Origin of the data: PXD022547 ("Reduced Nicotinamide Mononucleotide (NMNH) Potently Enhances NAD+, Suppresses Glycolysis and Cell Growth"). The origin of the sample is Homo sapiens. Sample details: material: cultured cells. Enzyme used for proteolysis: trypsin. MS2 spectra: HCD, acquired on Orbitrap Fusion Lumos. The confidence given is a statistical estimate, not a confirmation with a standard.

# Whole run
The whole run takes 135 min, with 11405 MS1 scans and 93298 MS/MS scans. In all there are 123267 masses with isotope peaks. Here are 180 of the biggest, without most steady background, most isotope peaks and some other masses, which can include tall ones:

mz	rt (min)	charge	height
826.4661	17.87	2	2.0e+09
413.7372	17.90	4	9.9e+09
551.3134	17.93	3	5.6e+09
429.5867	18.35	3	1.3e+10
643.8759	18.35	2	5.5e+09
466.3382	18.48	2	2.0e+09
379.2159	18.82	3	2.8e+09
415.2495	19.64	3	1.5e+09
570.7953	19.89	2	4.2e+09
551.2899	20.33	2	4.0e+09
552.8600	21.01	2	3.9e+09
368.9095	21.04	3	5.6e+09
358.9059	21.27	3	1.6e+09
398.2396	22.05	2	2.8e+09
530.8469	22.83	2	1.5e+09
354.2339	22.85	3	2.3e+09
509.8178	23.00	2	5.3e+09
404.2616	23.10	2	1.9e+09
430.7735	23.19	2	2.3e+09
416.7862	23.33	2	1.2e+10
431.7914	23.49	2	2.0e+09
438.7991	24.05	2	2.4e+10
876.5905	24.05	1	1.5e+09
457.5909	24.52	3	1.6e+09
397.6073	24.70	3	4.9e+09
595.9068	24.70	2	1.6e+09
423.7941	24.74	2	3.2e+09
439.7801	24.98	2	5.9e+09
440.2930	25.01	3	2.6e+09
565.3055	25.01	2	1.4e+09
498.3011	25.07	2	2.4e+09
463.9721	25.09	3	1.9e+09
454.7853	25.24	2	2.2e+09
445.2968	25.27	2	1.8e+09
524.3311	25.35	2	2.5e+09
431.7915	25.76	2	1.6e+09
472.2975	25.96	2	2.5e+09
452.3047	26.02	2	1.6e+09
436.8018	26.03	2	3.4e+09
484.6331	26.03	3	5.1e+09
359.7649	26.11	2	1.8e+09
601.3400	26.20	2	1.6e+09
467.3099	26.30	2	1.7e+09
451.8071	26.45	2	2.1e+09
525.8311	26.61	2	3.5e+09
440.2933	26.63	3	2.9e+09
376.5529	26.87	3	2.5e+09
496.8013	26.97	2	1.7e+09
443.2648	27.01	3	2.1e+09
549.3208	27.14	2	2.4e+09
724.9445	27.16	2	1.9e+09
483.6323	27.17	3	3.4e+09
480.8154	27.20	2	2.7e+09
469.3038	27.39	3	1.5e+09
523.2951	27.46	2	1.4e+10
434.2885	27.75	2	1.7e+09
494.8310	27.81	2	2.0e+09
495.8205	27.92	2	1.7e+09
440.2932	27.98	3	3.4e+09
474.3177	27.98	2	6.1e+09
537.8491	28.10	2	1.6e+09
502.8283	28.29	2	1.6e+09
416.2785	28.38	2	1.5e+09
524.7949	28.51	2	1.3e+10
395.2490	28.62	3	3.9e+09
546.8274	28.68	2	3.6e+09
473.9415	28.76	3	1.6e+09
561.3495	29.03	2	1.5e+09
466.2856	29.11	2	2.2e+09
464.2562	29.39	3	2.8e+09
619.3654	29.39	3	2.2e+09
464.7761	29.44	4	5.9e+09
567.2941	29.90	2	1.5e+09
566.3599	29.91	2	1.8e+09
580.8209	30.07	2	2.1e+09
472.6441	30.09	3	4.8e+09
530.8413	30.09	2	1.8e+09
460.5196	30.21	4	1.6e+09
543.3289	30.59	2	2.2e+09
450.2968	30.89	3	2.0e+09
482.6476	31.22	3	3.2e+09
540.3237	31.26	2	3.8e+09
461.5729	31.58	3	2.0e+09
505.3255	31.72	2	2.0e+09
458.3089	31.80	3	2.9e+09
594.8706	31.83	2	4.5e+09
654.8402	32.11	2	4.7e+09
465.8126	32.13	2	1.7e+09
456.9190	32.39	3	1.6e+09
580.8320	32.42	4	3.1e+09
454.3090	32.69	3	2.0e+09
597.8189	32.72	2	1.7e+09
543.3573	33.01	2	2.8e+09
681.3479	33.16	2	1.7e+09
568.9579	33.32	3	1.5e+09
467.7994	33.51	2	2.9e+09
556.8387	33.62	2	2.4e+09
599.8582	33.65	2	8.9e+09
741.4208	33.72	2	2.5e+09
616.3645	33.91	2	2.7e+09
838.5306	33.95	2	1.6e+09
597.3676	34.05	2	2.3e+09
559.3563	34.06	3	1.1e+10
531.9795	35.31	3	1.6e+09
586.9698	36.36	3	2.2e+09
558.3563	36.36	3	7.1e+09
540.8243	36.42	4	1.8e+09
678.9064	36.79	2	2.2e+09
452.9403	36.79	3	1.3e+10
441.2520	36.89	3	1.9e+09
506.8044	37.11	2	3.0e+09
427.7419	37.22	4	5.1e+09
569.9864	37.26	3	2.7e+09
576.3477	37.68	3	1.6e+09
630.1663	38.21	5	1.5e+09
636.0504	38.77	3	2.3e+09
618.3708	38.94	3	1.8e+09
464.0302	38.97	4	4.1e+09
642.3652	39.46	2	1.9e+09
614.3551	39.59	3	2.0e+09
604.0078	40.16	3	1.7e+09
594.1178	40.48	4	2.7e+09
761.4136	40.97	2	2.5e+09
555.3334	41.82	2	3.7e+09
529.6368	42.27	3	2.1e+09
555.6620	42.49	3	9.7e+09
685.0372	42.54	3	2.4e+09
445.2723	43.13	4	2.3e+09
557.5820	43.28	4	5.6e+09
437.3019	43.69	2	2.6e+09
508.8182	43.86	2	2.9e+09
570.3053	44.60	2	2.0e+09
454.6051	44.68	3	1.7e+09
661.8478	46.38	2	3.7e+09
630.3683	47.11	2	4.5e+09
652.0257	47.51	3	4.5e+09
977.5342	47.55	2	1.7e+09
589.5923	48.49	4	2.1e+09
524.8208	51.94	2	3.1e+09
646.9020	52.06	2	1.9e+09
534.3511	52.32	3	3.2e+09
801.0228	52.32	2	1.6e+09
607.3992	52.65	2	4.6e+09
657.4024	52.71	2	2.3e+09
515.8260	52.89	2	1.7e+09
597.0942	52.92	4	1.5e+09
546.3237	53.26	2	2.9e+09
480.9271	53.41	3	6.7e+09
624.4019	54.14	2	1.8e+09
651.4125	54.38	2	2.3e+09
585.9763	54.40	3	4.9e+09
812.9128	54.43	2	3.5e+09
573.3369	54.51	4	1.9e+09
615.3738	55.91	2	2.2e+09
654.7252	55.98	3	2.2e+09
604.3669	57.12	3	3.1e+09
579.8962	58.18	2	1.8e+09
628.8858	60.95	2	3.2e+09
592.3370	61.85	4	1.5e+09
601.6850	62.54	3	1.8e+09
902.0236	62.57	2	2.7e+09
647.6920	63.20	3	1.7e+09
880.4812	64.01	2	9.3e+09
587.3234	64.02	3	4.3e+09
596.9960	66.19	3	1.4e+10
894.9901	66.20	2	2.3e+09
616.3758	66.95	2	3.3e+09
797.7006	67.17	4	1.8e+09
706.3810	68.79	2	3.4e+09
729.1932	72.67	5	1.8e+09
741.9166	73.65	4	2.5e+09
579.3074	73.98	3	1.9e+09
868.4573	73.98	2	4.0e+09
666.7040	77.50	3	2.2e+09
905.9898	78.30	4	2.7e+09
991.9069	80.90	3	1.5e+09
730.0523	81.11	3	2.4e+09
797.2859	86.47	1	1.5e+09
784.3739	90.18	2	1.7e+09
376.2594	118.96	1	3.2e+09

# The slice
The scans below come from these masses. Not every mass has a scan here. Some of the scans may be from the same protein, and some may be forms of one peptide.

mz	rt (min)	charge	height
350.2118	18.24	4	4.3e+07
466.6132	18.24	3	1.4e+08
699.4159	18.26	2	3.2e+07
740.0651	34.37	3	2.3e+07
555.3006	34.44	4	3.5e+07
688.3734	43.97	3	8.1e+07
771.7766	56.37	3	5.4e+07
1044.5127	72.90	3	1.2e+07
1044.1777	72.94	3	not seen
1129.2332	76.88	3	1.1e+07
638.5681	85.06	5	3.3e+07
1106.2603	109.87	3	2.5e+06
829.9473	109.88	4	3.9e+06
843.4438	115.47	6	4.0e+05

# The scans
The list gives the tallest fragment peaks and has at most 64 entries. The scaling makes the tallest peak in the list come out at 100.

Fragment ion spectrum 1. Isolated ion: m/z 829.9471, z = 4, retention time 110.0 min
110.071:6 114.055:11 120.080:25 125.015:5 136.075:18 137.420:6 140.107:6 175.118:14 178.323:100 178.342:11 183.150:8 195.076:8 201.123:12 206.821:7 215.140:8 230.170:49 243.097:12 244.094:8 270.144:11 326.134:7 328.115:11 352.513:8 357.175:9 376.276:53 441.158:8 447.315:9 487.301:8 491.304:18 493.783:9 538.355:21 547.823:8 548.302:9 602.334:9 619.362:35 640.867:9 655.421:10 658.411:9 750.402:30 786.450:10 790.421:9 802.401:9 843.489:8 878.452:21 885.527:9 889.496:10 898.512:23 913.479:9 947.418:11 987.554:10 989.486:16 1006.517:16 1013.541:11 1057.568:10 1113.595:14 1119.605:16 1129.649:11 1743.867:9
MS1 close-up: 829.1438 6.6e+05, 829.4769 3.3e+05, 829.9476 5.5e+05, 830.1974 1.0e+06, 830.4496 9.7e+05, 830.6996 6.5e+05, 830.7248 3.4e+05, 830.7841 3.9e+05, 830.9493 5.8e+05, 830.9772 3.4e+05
Assigned peaks:
376.276,y(1)
491.304,y(2)
619.362,y(3)
750.402,y(4)
878.452,y(5)
1006.517,y(6)
1119.605,y(7)
114.055,b(1)
243.097,b(2)
913.479,b(6)
1113.595,b(8)
602.334,y(3)-NH3
989.486,y(6)-NH3
326.134,b(3)-H2O
441.158,b(4)-H2O
548.302,b(8)-H2O++
357.175,internal-QDL
230.170,tag ion
Assignment: (ac)-AETDPK(tmt)TVQDLTSVVQTLLQQMQDK(tmt) (0.90)
From: Heat shock factor-binding protein 1 (HSBP1, O75506)

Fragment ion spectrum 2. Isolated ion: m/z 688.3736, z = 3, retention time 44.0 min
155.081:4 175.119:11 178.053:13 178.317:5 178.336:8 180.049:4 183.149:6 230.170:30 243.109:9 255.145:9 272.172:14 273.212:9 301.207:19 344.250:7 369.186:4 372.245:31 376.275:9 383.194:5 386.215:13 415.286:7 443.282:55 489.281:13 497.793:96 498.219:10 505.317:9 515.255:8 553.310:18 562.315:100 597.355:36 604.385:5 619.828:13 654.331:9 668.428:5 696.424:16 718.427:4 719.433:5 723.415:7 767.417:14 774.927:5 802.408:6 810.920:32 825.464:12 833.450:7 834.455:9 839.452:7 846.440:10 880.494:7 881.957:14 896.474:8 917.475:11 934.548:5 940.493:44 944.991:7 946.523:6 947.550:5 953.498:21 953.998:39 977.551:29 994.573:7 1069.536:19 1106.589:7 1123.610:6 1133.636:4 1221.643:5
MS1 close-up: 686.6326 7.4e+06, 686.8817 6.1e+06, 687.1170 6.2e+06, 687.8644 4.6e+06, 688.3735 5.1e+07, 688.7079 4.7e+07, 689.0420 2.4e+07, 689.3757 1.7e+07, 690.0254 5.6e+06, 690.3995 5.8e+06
Assigned peaks:
175.119,y(1)
272.172,y(2)
386.215,y(3)
515.255,y(4)
994.573,y(8)
497.793,y(8)++
1123.610,y(9)
562.315,y(9)++
619.828,y(10)++
810.920,y(14)++
846.440,y(15)++
881.957,y(16)++
301.207,b(1)
372.245,b(2)
443.282,b(3)
597.355,b(5)
696.424,b(6)
825.464,b(7)
940.493,b(8)
1069.536,b(9)
774.927,b(13)++
839.452,b(14)++
896.474,b(15)++
255.145,y(2)-NH3
369.186,y(3)-NH3
654.331,y(5)-NH3
767.417,y(6)-NH3
880.494,y(7)-NH3
977.551,y(8)-NH3
489.281,y(8)-NH3++
1106.589,y(9)-NH3
553.310,y(9)-H2O++
802.408,y(14)-NH3++
273.212,a(1)
344.250,a(2)
415.286,a(3)
668.428,a(6)
155.081,internal-PG
383.194,internal-PGVE
498.219,internal-PGVED
723.415,internal-PLLREN
230.170,tag ion
Assignment: (tmt)-AAAPGVEDEPLLRENPR (0.99)
From: Ribonucleoside-diphosphate reductase subunit M2 (RRM2, P31350)

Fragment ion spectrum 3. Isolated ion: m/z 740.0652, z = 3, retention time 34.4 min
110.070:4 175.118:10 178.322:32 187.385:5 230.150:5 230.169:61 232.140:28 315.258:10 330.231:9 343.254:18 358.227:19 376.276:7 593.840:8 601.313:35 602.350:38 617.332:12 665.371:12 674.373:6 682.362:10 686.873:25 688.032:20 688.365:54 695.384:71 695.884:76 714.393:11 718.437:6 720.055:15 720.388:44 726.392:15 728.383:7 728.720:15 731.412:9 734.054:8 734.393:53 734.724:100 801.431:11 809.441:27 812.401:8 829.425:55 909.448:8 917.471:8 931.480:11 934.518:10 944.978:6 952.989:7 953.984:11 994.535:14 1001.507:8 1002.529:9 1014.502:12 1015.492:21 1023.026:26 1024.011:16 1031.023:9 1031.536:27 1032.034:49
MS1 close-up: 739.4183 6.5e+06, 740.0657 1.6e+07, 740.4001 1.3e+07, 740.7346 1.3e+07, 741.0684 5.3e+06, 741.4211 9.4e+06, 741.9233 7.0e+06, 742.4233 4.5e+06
Assigned peaks:
175.118,y(1)
232.140,y(2)
718.437,y(4)
934.518,y(6)
602.350,y(8)++
695.384,y(10)++
809.441,y(12)++
358.227,b(1)
601.313,b(3)
714.393,b(4)
829.425,b(5)
1015.492,b(7)
593.840,y(8)-NH3++
686.873,y(10)-NH3++
812.401,b(5)-NH3
330.231,a(1)
801.431,a(5)
734.054,prec-H2O+++
734.393,prec-NH3+++
230.169,tag ion
695.884,y(10)++ 13C
734.724,prec-NH3+++ 13C
Assignment: (tmt)-QQDLDGELRSEK(tmt)EGR (0.99)
From: Cell division cycle 5-like protein (CDC5L, Q99459)

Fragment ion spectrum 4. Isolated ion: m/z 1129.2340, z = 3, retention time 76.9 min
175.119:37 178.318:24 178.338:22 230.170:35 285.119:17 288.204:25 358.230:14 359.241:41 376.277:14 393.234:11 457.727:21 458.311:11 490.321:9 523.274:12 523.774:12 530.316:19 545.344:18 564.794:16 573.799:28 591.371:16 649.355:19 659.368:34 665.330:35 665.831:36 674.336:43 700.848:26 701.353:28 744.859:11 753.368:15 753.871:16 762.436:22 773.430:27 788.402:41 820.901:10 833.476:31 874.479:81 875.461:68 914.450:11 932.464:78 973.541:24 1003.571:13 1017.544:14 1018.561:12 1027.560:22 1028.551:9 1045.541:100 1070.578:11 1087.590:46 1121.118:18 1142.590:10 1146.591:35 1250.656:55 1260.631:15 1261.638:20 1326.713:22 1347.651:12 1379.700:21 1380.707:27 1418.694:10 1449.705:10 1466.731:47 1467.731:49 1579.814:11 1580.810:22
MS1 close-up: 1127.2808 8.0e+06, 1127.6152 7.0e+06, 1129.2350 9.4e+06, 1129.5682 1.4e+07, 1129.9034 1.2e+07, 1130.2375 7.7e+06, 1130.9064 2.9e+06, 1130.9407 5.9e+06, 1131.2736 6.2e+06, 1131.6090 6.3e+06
Assigned peaks:
175.119,y(1)
288.204,y(2)
359.241,y(3)
458.311,y(4)
545.344,y(5)
773.430,y(7)
874.479,y(8)
973.541,y(9)
1087.590,y(10)
1250.656,y(11)
1379.700,y(12)
1466.731,y(13)
1579.814,y(14)
358.230,b(1)
530.316,b(3)
788.402,b(5)
932.464,b(7)
1045.541,b(8)
1146.591,b(9)
1260.631,b(10)
1418.694,b(12)
1449.705,y(13)-NH3
914.450,b(7)-H2O
1017.544,a(8)
230.170,tag ion
1261.638,b(10) 13C
1380.707,y(12) 13C
1467.731,y(13) 13C
1580.810,y(14) 13C
Assignment: (tmt)-QTAEESGITNSASSTLLSEYNVTNNSVALR (0.99)
From: Cell division cycle 5-like protein (CDC5L, Q99459)

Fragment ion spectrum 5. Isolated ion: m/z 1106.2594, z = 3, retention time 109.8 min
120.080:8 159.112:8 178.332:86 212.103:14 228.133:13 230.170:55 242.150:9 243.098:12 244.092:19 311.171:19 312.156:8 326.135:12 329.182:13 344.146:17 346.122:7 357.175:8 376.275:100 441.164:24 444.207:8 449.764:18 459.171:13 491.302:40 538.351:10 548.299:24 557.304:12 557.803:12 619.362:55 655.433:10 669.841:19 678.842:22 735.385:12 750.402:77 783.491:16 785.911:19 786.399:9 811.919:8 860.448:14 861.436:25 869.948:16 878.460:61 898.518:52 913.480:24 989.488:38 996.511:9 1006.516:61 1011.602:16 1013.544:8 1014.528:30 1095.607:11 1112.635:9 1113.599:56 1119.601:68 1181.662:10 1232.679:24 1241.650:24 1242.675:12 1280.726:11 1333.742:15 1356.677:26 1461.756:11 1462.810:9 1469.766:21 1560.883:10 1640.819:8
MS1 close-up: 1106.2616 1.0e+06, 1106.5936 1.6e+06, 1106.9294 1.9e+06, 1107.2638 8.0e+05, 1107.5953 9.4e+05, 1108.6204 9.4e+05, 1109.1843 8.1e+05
The same neutral mass as scan 1, at another charge and at about the same time. Recurring here: that scan's b(8), y(1), y(2), y(3), y(4), y(5), y(6) and y(7).
Assigned peaks:
376.275,y(1)
491.302,y(2)
619.362,y(3)
750.402,y(4)
878.460,y(5)
1006.516,y(6)
1119.601,y(7)
1232.679,y(8)
1333.742,y(9)
243.098,b(2)
344.146,b(3)
459.171,b(4)
913.480,b(6)
1014.528,b(7)
1113.599,b(8)
557.304,b(8)++
1241.650,b(9)
1356.677,b(10)
678.842,b(10)++
1469.766,b(11)
735.385,b(11)++
785.911,b(12)++
860.448,y(5)-H2O
861.436,y(5)-NH3
989.488,y(6)-NH3
326.135,b(3)-H2O
441.164,b(4)-H2O
996.511,b(7)-H2O
548.299,b(8)-H2O++
669.841,b(10)-H2O++
1640.819,b(13)-NH3
869.948,b(14)-H2O++
228.133,internal-VQ
242.150,internal-LQ
244.092,internal-QD
311.171,internal-TVQ-H2O
329.182,internal-TVQ
346.122,internal-ETD
357.175,internal-QDL
444.207,internal-TVQD
655.433,internal-PK(tmt)TV
783.491,internal-PK(tmt)TVQ
898.518,internal-PK(tmt)TVQD
230.170,tag ion
557.803,b(8)++ 13C
Assignment: (ac)-AETDPK(tmt)TVQDLTSVVQTLLQQMQDK(tmt) (0.99)
From: Heat shock factor-binding protein 1 (HSBP1, O75506)

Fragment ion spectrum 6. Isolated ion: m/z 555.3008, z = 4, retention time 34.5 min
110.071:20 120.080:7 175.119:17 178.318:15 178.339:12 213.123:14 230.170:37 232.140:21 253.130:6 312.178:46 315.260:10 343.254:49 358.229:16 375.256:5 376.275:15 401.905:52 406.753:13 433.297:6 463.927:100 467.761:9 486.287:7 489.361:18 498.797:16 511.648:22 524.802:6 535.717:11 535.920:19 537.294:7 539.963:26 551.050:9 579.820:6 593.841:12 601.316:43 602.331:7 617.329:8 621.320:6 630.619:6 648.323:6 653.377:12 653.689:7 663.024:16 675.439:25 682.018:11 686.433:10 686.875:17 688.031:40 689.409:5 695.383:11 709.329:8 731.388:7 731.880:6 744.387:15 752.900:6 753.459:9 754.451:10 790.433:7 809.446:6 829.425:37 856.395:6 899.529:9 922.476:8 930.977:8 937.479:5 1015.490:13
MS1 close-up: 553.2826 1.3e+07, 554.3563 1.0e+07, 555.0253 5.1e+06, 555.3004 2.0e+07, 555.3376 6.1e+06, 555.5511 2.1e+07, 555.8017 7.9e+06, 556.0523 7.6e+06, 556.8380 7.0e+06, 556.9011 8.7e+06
Same neutral mass as scan 3, at another charge and at about the same time. Shared peaks include scan 3's b(1), b(3), b(5), b(7), y(1), y(2), y(10)++ and y(12)++.
Assigned peaks:
175.119,y(1)
232.140,y(2)
467.761,y(6)++
312.178,y(6)+++
401.905,y(8)+++
695.383,y(10)++
463.927,y(10)+++
752.900,y(11)++
809.446,y(12)++
539.963,y(12)+++
930.977,y(14)++
358.229,b(1)
486.287,b(2)
601.316,b(3)
829.425,b(5)
1015.490,b(7)
663.024,b(13)+++
537.294,y(7)-NH3++
593.841,y(8)-NH3++
686.875,y(10)-NH3++
744.387,y(11)-NH3++
922.476,y(14)-NH3++
551.050,prec-NH3++++
230.170,tag ion
Assignment: (tmt)-QQDLDGELRSEK(tmt)EGR (0.99)
From: Cell division cycle 5-like protein (CDC5L, Q99459)

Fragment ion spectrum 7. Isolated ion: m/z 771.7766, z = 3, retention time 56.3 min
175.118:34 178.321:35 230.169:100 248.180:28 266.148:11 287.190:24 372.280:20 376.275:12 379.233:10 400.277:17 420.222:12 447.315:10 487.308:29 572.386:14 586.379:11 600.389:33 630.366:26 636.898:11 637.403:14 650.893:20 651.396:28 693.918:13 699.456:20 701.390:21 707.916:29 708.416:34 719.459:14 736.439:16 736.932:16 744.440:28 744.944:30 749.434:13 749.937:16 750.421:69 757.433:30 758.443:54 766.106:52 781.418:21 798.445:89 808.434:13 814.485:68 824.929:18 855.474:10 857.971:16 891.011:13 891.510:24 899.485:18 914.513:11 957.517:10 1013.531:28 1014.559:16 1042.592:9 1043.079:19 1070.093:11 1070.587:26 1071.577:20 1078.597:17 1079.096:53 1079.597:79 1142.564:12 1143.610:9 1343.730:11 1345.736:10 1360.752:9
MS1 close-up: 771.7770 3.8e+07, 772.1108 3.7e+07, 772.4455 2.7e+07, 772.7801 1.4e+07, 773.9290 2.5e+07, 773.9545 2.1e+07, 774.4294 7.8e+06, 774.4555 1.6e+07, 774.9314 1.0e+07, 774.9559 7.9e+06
Assigned peaks:
175.118,y(1)
420.222,y(4)
701.390,y(7)
798.445,y(8)
899.485,y(9)
1013.531,y(10)
1142.564,y(11)
750.421,y(12)++
957.517,y(16)++
287.190,b(1)
400.277,b(2)
487.308,b(3)
600.389,b(4)
699.456,b(5)
814.485,b(6)
586.379,b(7)++
650.893,b(8)++
707.916,b(9)++
758.443,b(10)++
891.011,b(13)++
1070.093,b(17)++
781.418,y(8)-NH3
749.434,b(10)-H2O++
749.937,b(10)-NH3++
372.280,a(2)
766.106,prec-NH3+++
266.148,internal-PPA
379.233,internal-PPAL
230.169,tag ion
651.396,b(8)++ 13C
708.416,b(9)++ 13C
891.510,b(13)++ 13C
1070.587,b(17)++ 13C
Assignment: (tmt)-GLSLVDK(tmt)ENTPPALSGTR (0.99)
From: Ribonucleoside-diphosphate reductase subunit M2 (RRM2, P31350)

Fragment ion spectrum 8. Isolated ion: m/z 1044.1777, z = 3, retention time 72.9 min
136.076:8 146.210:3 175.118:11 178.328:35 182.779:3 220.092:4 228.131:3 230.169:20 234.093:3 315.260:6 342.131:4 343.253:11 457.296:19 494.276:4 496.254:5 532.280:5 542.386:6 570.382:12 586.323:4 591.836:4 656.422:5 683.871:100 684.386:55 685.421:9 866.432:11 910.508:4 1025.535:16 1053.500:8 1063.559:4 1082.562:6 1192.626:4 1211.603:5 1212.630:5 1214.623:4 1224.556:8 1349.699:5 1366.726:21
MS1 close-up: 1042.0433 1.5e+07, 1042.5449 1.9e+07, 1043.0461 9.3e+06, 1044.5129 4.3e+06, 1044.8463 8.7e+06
Assigned peaks:
175.118,y(1)
591.836,y(7)++
1366.726,y(9)
683.871,y(9)++
866.432,y(12)++
1053.500,y(16)++
343.253,b(1)
457.296,b(2)
570.382,b(3)
910.508,b(6)
1025.535,b(7)
1082.562,b(8)
1349.699,y(9)-NH3
315.260,a(1)
542.386,a(3)
228.131,internal-NI
342.131,internal-PED
136.076,Y immonium
230.169,tag ion
Assignment: (tmt)-LNINPEDGMADYSDPSYVK(tmt)QMER (0.90)
From: Cell division cycle 5-like protein (CDC5L, Q99459)

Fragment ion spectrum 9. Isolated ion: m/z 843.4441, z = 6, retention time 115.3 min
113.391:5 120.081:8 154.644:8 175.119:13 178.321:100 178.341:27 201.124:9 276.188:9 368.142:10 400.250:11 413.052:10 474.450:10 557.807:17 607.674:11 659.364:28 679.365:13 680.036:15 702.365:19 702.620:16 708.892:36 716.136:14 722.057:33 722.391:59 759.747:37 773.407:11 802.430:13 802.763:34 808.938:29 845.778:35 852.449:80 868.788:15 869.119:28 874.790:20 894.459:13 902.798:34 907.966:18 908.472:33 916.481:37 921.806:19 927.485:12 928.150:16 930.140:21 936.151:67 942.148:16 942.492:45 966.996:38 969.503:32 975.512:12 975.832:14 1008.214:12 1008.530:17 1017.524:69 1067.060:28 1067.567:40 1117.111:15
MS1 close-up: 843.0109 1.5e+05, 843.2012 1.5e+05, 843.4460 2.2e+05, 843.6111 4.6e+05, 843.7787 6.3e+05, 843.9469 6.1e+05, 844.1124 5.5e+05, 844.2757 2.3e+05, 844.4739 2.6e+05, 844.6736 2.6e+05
Assigned peaks: none made
Assignment: no reliable match

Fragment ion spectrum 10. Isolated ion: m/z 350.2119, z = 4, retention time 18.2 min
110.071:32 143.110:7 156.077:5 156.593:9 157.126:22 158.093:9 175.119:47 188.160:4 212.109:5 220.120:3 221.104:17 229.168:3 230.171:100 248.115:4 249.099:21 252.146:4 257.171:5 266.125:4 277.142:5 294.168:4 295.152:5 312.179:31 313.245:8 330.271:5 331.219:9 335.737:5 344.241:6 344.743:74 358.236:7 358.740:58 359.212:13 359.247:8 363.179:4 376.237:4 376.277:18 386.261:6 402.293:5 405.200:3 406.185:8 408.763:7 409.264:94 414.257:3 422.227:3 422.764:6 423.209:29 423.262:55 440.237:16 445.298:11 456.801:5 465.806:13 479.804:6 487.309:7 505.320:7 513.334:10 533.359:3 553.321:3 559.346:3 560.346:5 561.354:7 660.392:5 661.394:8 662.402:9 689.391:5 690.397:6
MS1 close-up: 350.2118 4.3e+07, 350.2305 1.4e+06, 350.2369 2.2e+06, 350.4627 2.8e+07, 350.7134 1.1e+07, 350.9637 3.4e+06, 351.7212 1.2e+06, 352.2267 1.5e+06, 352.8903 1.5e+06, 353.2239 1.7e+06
Assigned peaks:
175.119,y(1)
312.179,y(2)
156.593,y(2)++
440.237,y(3)
553.321,y(4)
359.212,b(1)
358.740,b(2)++
423.262,b(3)++
479.804,b(4)++
158.093,y(1)-NH3
294.168,y(2)-H2O
295.152,y(2)-NH3
422.227,y(3)-H2O
423.209,y(3)-NH3
212.109,y(3)-NH3++
414.257,b(3)-H2O++
331.219,a(1)
110.071,H immonium
230.171,tag ion
Assignment: (tmt)-EK(tmt)ELQHR (0.99)
From: Cell division cycle 5-like protein (CDC5L, Q99459)

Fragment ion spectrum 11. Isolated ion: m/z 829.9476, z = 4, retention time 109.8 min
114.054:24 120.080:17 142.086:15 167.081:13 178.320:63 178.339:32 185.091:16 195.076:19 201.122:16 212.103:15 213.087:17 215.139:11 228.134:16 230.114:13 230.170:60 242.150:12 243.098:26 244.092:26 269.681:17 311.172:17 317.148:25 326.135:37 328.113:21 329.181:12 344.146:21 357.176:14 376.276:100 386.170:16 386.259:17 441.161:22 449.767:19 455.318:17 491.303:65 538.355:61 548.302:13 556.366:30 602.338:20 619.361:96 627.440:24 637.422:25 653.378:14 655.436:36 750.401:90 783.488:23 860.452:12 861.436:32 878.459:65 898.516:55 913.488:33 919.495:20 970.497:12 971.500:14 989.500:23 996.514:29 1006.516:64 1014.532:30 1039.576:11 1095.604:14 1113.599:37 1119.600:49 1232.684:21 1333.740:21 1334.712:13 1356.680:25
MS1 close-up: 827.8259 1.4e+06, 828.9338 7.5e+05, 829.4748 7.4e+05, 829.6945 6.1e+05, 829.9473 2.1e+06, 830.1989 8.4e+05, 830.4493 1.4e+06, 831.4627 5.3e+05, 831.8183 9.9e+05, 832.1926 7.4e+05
The same precursor as scan 1 and at about the same time. Shared peaks include scan 1's b(8), y(1), y(2), y(3), y(4), y(5), y(6) and y(7).
Assigned peaks:
376.276,y(1)
491.303,y(2)
619.361,y(3)
750.401,y(4)
878.459,y(5)
1006.516,y(6)
1119.600,y(7)
1232.684,y(8)
1333.740,y(9)
114.054,b(1)
243.098,b(2)
344.146,b(3)
913.488,b(6)
1014.532,b(7)
1113.599,b(8)
1356.680,b(10)
602.338,y(3)-NH3
860.452,y(5)-H2O
861.436,y(5)-NH3
989.500,y(6)-NH3
326.135,b(3)-H2O
441.161,b(4)-H2O
996.514,b(7)-H2O
548.302,b(8)-H2O++
919.495,b(15)-H2O++
185.091,internal-DP-CO
201.122,internal-TV
212.103,internal-QT-H2O
213.087,internal-DP
215.139,internal-LT
228.134,internal-VQ
230.114,internal-QT
242.150,internal-LQ
244.092,internal-QD
311.172,internal-TVQ-H2O
329.181,internal-TVQ
357.176,internal-QDL
455.318,internal-PK(tmt)
538.355,internal-PK(tmt)T-H2O
556.366,internal-PK(tmt)T
655.436,internal-PK(tmt)TV
783.488,internal-PK(tmt)TVQ
898.516,internal-PK(tmt)TVQD
230.170,tag ion
Assignment: (ac)-AETDPK(tmt)TVQDLTSVVQTLLQQMQDK(tmt) (0.99)
From: Heat shock factor-binding protein 1 (HSBP1, O75506)

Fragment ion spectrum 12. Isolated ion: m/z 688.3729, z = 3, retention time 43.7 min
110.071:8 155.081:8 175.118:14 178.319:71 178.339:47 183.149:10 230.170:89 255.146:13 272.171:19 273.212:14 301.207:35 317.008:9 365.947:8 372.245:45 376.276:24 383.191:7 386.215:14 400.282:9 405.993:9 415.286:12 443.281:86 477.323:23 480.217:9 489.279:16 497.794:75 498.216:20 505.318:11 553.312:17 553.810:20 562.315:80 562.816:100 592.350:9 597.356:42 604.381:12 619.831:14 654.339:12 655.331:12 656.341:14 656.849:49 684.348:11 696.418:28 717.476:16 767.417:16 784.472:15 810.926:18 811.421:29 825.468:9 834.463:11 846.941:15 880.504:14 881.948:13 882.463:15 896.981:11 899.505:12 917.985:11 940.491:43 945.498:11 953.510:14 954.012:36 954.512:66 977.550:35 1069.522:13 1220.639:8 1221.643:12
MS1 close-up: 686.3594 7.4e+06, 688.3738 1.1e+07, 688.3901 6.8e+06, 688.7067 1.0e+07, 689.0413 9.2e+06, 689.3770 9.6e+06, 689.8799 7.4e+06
Same precursor as scan 2 and at about the same time. The peaks in common include that scan's y(1), y(2), y(3), y(8)++, y(9)++, y(10)++, y(14)++ and y(16)++.
Assigned peaks:
175.118,y(1)
272.171,y(2)
386.215,y(3)
497.794,y(8)++
562.315,y(9)++
619.831,y(10)++
684.348,y(11)++
810.926,y(14)++
881.948,y(16)++
301.207,b(1)
372.245,b(2)
443.281,b(3)
597.356,b(5)
696.418,b(6)
825.468,b(7)
940.491,b(8)
1069.522,b(9)
255.146,y(2)-NH3
654.339,y(5)-NH3
767.417,y(6)-NH3
880.504,y(7)-NH3
977.550,y(8)-NH3
489.279,y(8)-NH3++
553.312,y(9)-H2O++
1220.639,y(10)-H2O
273.212,a(1)
415.286,a(3)
155.081,internal-PG
383.191,internal-PGVE
498.216,internal-PGVED
230.170,tag ion
553.810,y(9)-H2O++ 13C
562.816,y(9)++ 13C
811.421,y(14)++ 13C
1221.643,y(10)-H2O 13C
Assignment: (tmt)-AAAPGVEDEPLLRENPR (0.99)
From: Ribonucleoside-diphosphate reductase subunit M2 (RRM2, P31350)

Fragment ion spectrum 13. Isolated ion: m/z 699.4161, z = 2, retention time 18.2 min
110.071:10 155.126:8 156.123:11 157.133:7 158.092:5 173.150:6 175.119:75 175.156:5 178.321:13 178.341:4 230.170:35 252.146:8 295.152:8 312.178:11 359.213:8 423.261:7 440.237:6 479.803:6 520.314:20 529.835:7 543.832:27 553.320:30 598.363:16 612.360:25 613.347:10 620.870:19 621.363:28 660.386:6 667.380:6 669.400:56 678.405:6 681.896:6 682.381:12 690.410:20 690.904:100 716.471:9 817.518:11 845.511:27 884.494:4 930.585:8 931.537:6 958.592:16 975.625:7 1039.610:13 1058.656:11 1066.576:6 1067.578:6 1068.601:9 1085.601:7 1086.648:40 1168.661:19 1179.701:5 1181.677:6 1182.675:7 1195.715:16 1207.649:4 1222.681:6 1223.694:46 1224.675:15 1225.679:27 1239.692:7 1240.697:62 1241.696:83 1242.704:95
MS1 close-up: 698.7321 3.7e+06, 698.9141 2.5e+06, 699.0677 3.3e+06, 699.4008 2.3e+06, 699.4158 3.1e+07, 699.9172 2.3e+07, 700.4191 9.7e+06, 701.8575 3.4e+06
Same neutral mass as scan 10, in a different charge state and at about the same time. Shared peaks include that scan's b(1), b(4)++, y(1), y(2), y(3) and y(4).
Assigned peaks:
175.119,y(1)
312.178,y(2)
440.237,y(3)
553.320,y(4)
520.314,y(6)++
359.213,b(1)
716.471,b(2)
845.511,b(3)
958.592,b(4)
479.803,b(4)++
1086.648,b(5)
543.832,b(5)++
612.360,b(6)++
158.092,y(1)-NH3
295.152,y(2)-NH3
817.518,a(3)
1058.656,a(5)
690.410,prec-H2O++
690.904,prec-NH3++
110.071,H immonium
230.170,tag ion
Assignment: (tmt)-EK(tmt)ELQHR (0.99)
From: Cell division cycle 5-like protein (CDC5L, Q99459)

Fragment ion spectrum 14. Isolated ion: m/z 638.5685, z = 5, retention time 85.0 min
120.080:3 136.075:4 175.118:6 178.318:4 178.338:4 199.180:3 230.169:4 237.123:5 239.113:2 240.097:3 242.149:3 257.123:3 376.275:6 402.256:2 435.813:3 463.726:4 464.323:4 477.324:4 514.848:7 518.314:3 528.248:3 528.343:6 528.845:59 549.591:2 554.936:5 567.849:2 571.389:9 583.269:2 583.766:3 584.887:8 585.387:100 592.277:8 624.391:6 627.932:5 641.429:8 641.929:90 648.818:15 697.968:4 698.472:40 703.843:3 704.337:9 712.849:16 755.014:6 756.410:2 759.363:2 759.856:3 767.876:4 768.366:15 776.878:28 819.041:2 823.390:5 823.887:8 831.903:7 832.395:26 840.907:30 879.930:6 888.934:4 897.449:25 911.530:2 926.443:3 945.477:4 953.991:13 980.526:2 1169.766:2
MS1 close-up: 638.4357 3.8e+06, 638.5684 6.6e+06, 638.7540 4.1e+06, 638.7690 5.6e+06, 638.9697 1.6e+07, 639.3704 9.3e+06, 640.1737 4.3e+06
Assigned peaks:
175.118,y(1)
402.256,y(3)
926.443,y(7)
463.726,y(7)++
528.248,y(8)++
592.277,y(9)++
648.818,y(10)++
712.849,y(11)++
776.878,y(12)++
840.907,y(13)++
897.449,y(14)++
953.991,y(15)++
435.813,b(4)++
464.323,b(5)++
528.845,b(6)++
1169.766,b(7)
585.387,b(7)++
641.929,b(8)++
698.472,b(9)++
755.014,b(10)++
819.041,b(11)++
583.269,y(9)-H2O++
583.766,y(9)-NH3++
703.843,y(11)-H2O++
704.337,y(11)-NH3++
767.876,y(12)-H2O++
768.366,y(12)-NH3++
831.903,y(13)-H2O++
832.395,y(13)-NH3++
888.934,y(14)-NH3++
945.477,y(15)-NH3++
242.149,internal-LQ
257.123,internal-QQ
230.169,tag ion
Assignment: (tmt)-K(tmt)GLLGELILLQQQIQEHEEEARR (0.99)
From: Isoform 2 of Dynamin-like GTPase OPA1, mitochondrial (OPA1, O60313-2) (or a close relative)

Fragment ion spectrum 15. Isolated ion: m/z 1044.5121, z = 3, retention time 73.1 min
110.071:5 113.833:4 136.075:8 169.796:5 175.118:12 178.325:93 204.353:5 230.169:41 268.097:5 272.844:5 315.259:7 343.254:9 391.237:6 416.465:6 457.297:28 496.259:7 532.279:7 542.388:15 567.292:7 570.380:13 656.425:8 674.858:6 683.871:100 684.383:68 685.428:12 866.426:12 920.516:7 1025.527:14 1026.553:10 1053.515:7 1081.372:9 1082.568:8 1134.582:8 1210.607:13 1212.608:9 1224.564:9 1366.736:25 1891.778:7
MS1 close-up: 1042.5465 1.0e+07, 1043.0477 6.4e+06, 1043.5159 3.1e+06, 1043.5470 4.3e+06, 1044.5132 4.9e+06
Assigned peaks:
175.118,y(1)
920.516,y(5)
1366.736,y(9)
683.871,y(9)++
866.426,y(12)++
343.254,b(1)
457.297,b(2)
570.380,b(3)
1082.568,b(8)
674.858,y(9)-H2O++
315.259,a(1)
542.388,a(3)
136.075,Y immonium
230.169,tag ion
Assignment: (tmt)-LNINPEDGMADYSDPSYVK(tmt)QMER isolated at M+1 (0.90)
From: Cell division cycle 5-like protein (CDC5L, Q99459)

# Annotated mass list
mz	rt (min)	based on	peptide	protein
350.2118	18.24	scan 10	(tmt)-EK(tmt)ELQHR	CDC5L
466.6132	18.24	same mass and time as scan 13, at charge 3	(tmt)-EK(tmt)ELQHR	CDC5L
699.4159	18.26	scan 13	(tmt)-EK(tmt)ELQHR	CDC5L
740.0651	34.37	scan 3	(tmt)-QQDLDGELRSEK(tmt)EGR	CDC5L
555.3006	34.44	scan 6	(tmt)-QQDLDGELRSEK(tmt)EGR	CDC5L
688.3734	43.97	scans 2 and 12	(tmt)-AAAPGVEDEPLLRENPR	RRM2
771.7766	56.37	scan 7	(tmt)-GLSLVDK(tmt)ENTPPALSGTR	RRM2
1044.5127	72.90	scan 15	(tmt)-LNINPEDGMADYSDPSYVK(tmt)QMER isolated at M+1	CDC5L
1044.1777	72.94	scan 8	(tmt)-LNINPEDGMADYSDPSYVK(tmt)QMER	CDC5L
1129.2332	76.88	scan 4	(tmt)-QTAEESGITNSASSTLLSEYNVTNNSVALR	CDC5L
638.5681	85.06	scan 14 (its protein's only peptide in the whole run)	(tmt)-K(tmt)GLLGELILLQQQIQEHEEEARR	OPA1 (or a close relative) (rests on one peptide)
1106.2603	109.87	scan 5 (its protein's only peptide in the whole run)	(ac)-AETDPK(tmt)TVQDLTSVVQTLLQQMQDK(tmt)	HSBP1 (rests on one peptide)
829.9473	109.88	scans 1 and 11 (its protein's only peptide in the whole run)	(ac)-AETDPK(tmt)TVQDLTSVVQTLLQQMQDK(tmt)	HSBP1 (rests on one peptide)
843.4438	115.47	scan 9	unassigned	-

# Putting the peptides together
- Scans 2, 7 and 12: 2 peptides of Ribonucleoside-diphosphate reductase subunit M2 (RRM2, P31350). These scans cover residues 24-41 and 62-78 of its 389 residues.
- Scans 3, 4, 6, 8, 10, 13 and 15: 4 peptides of Cell division cycle 5-like protein (CDC5L, Q99459). These scans cover residues 244-258, 322-351, 448-470 and 781-787 of its 802 residues.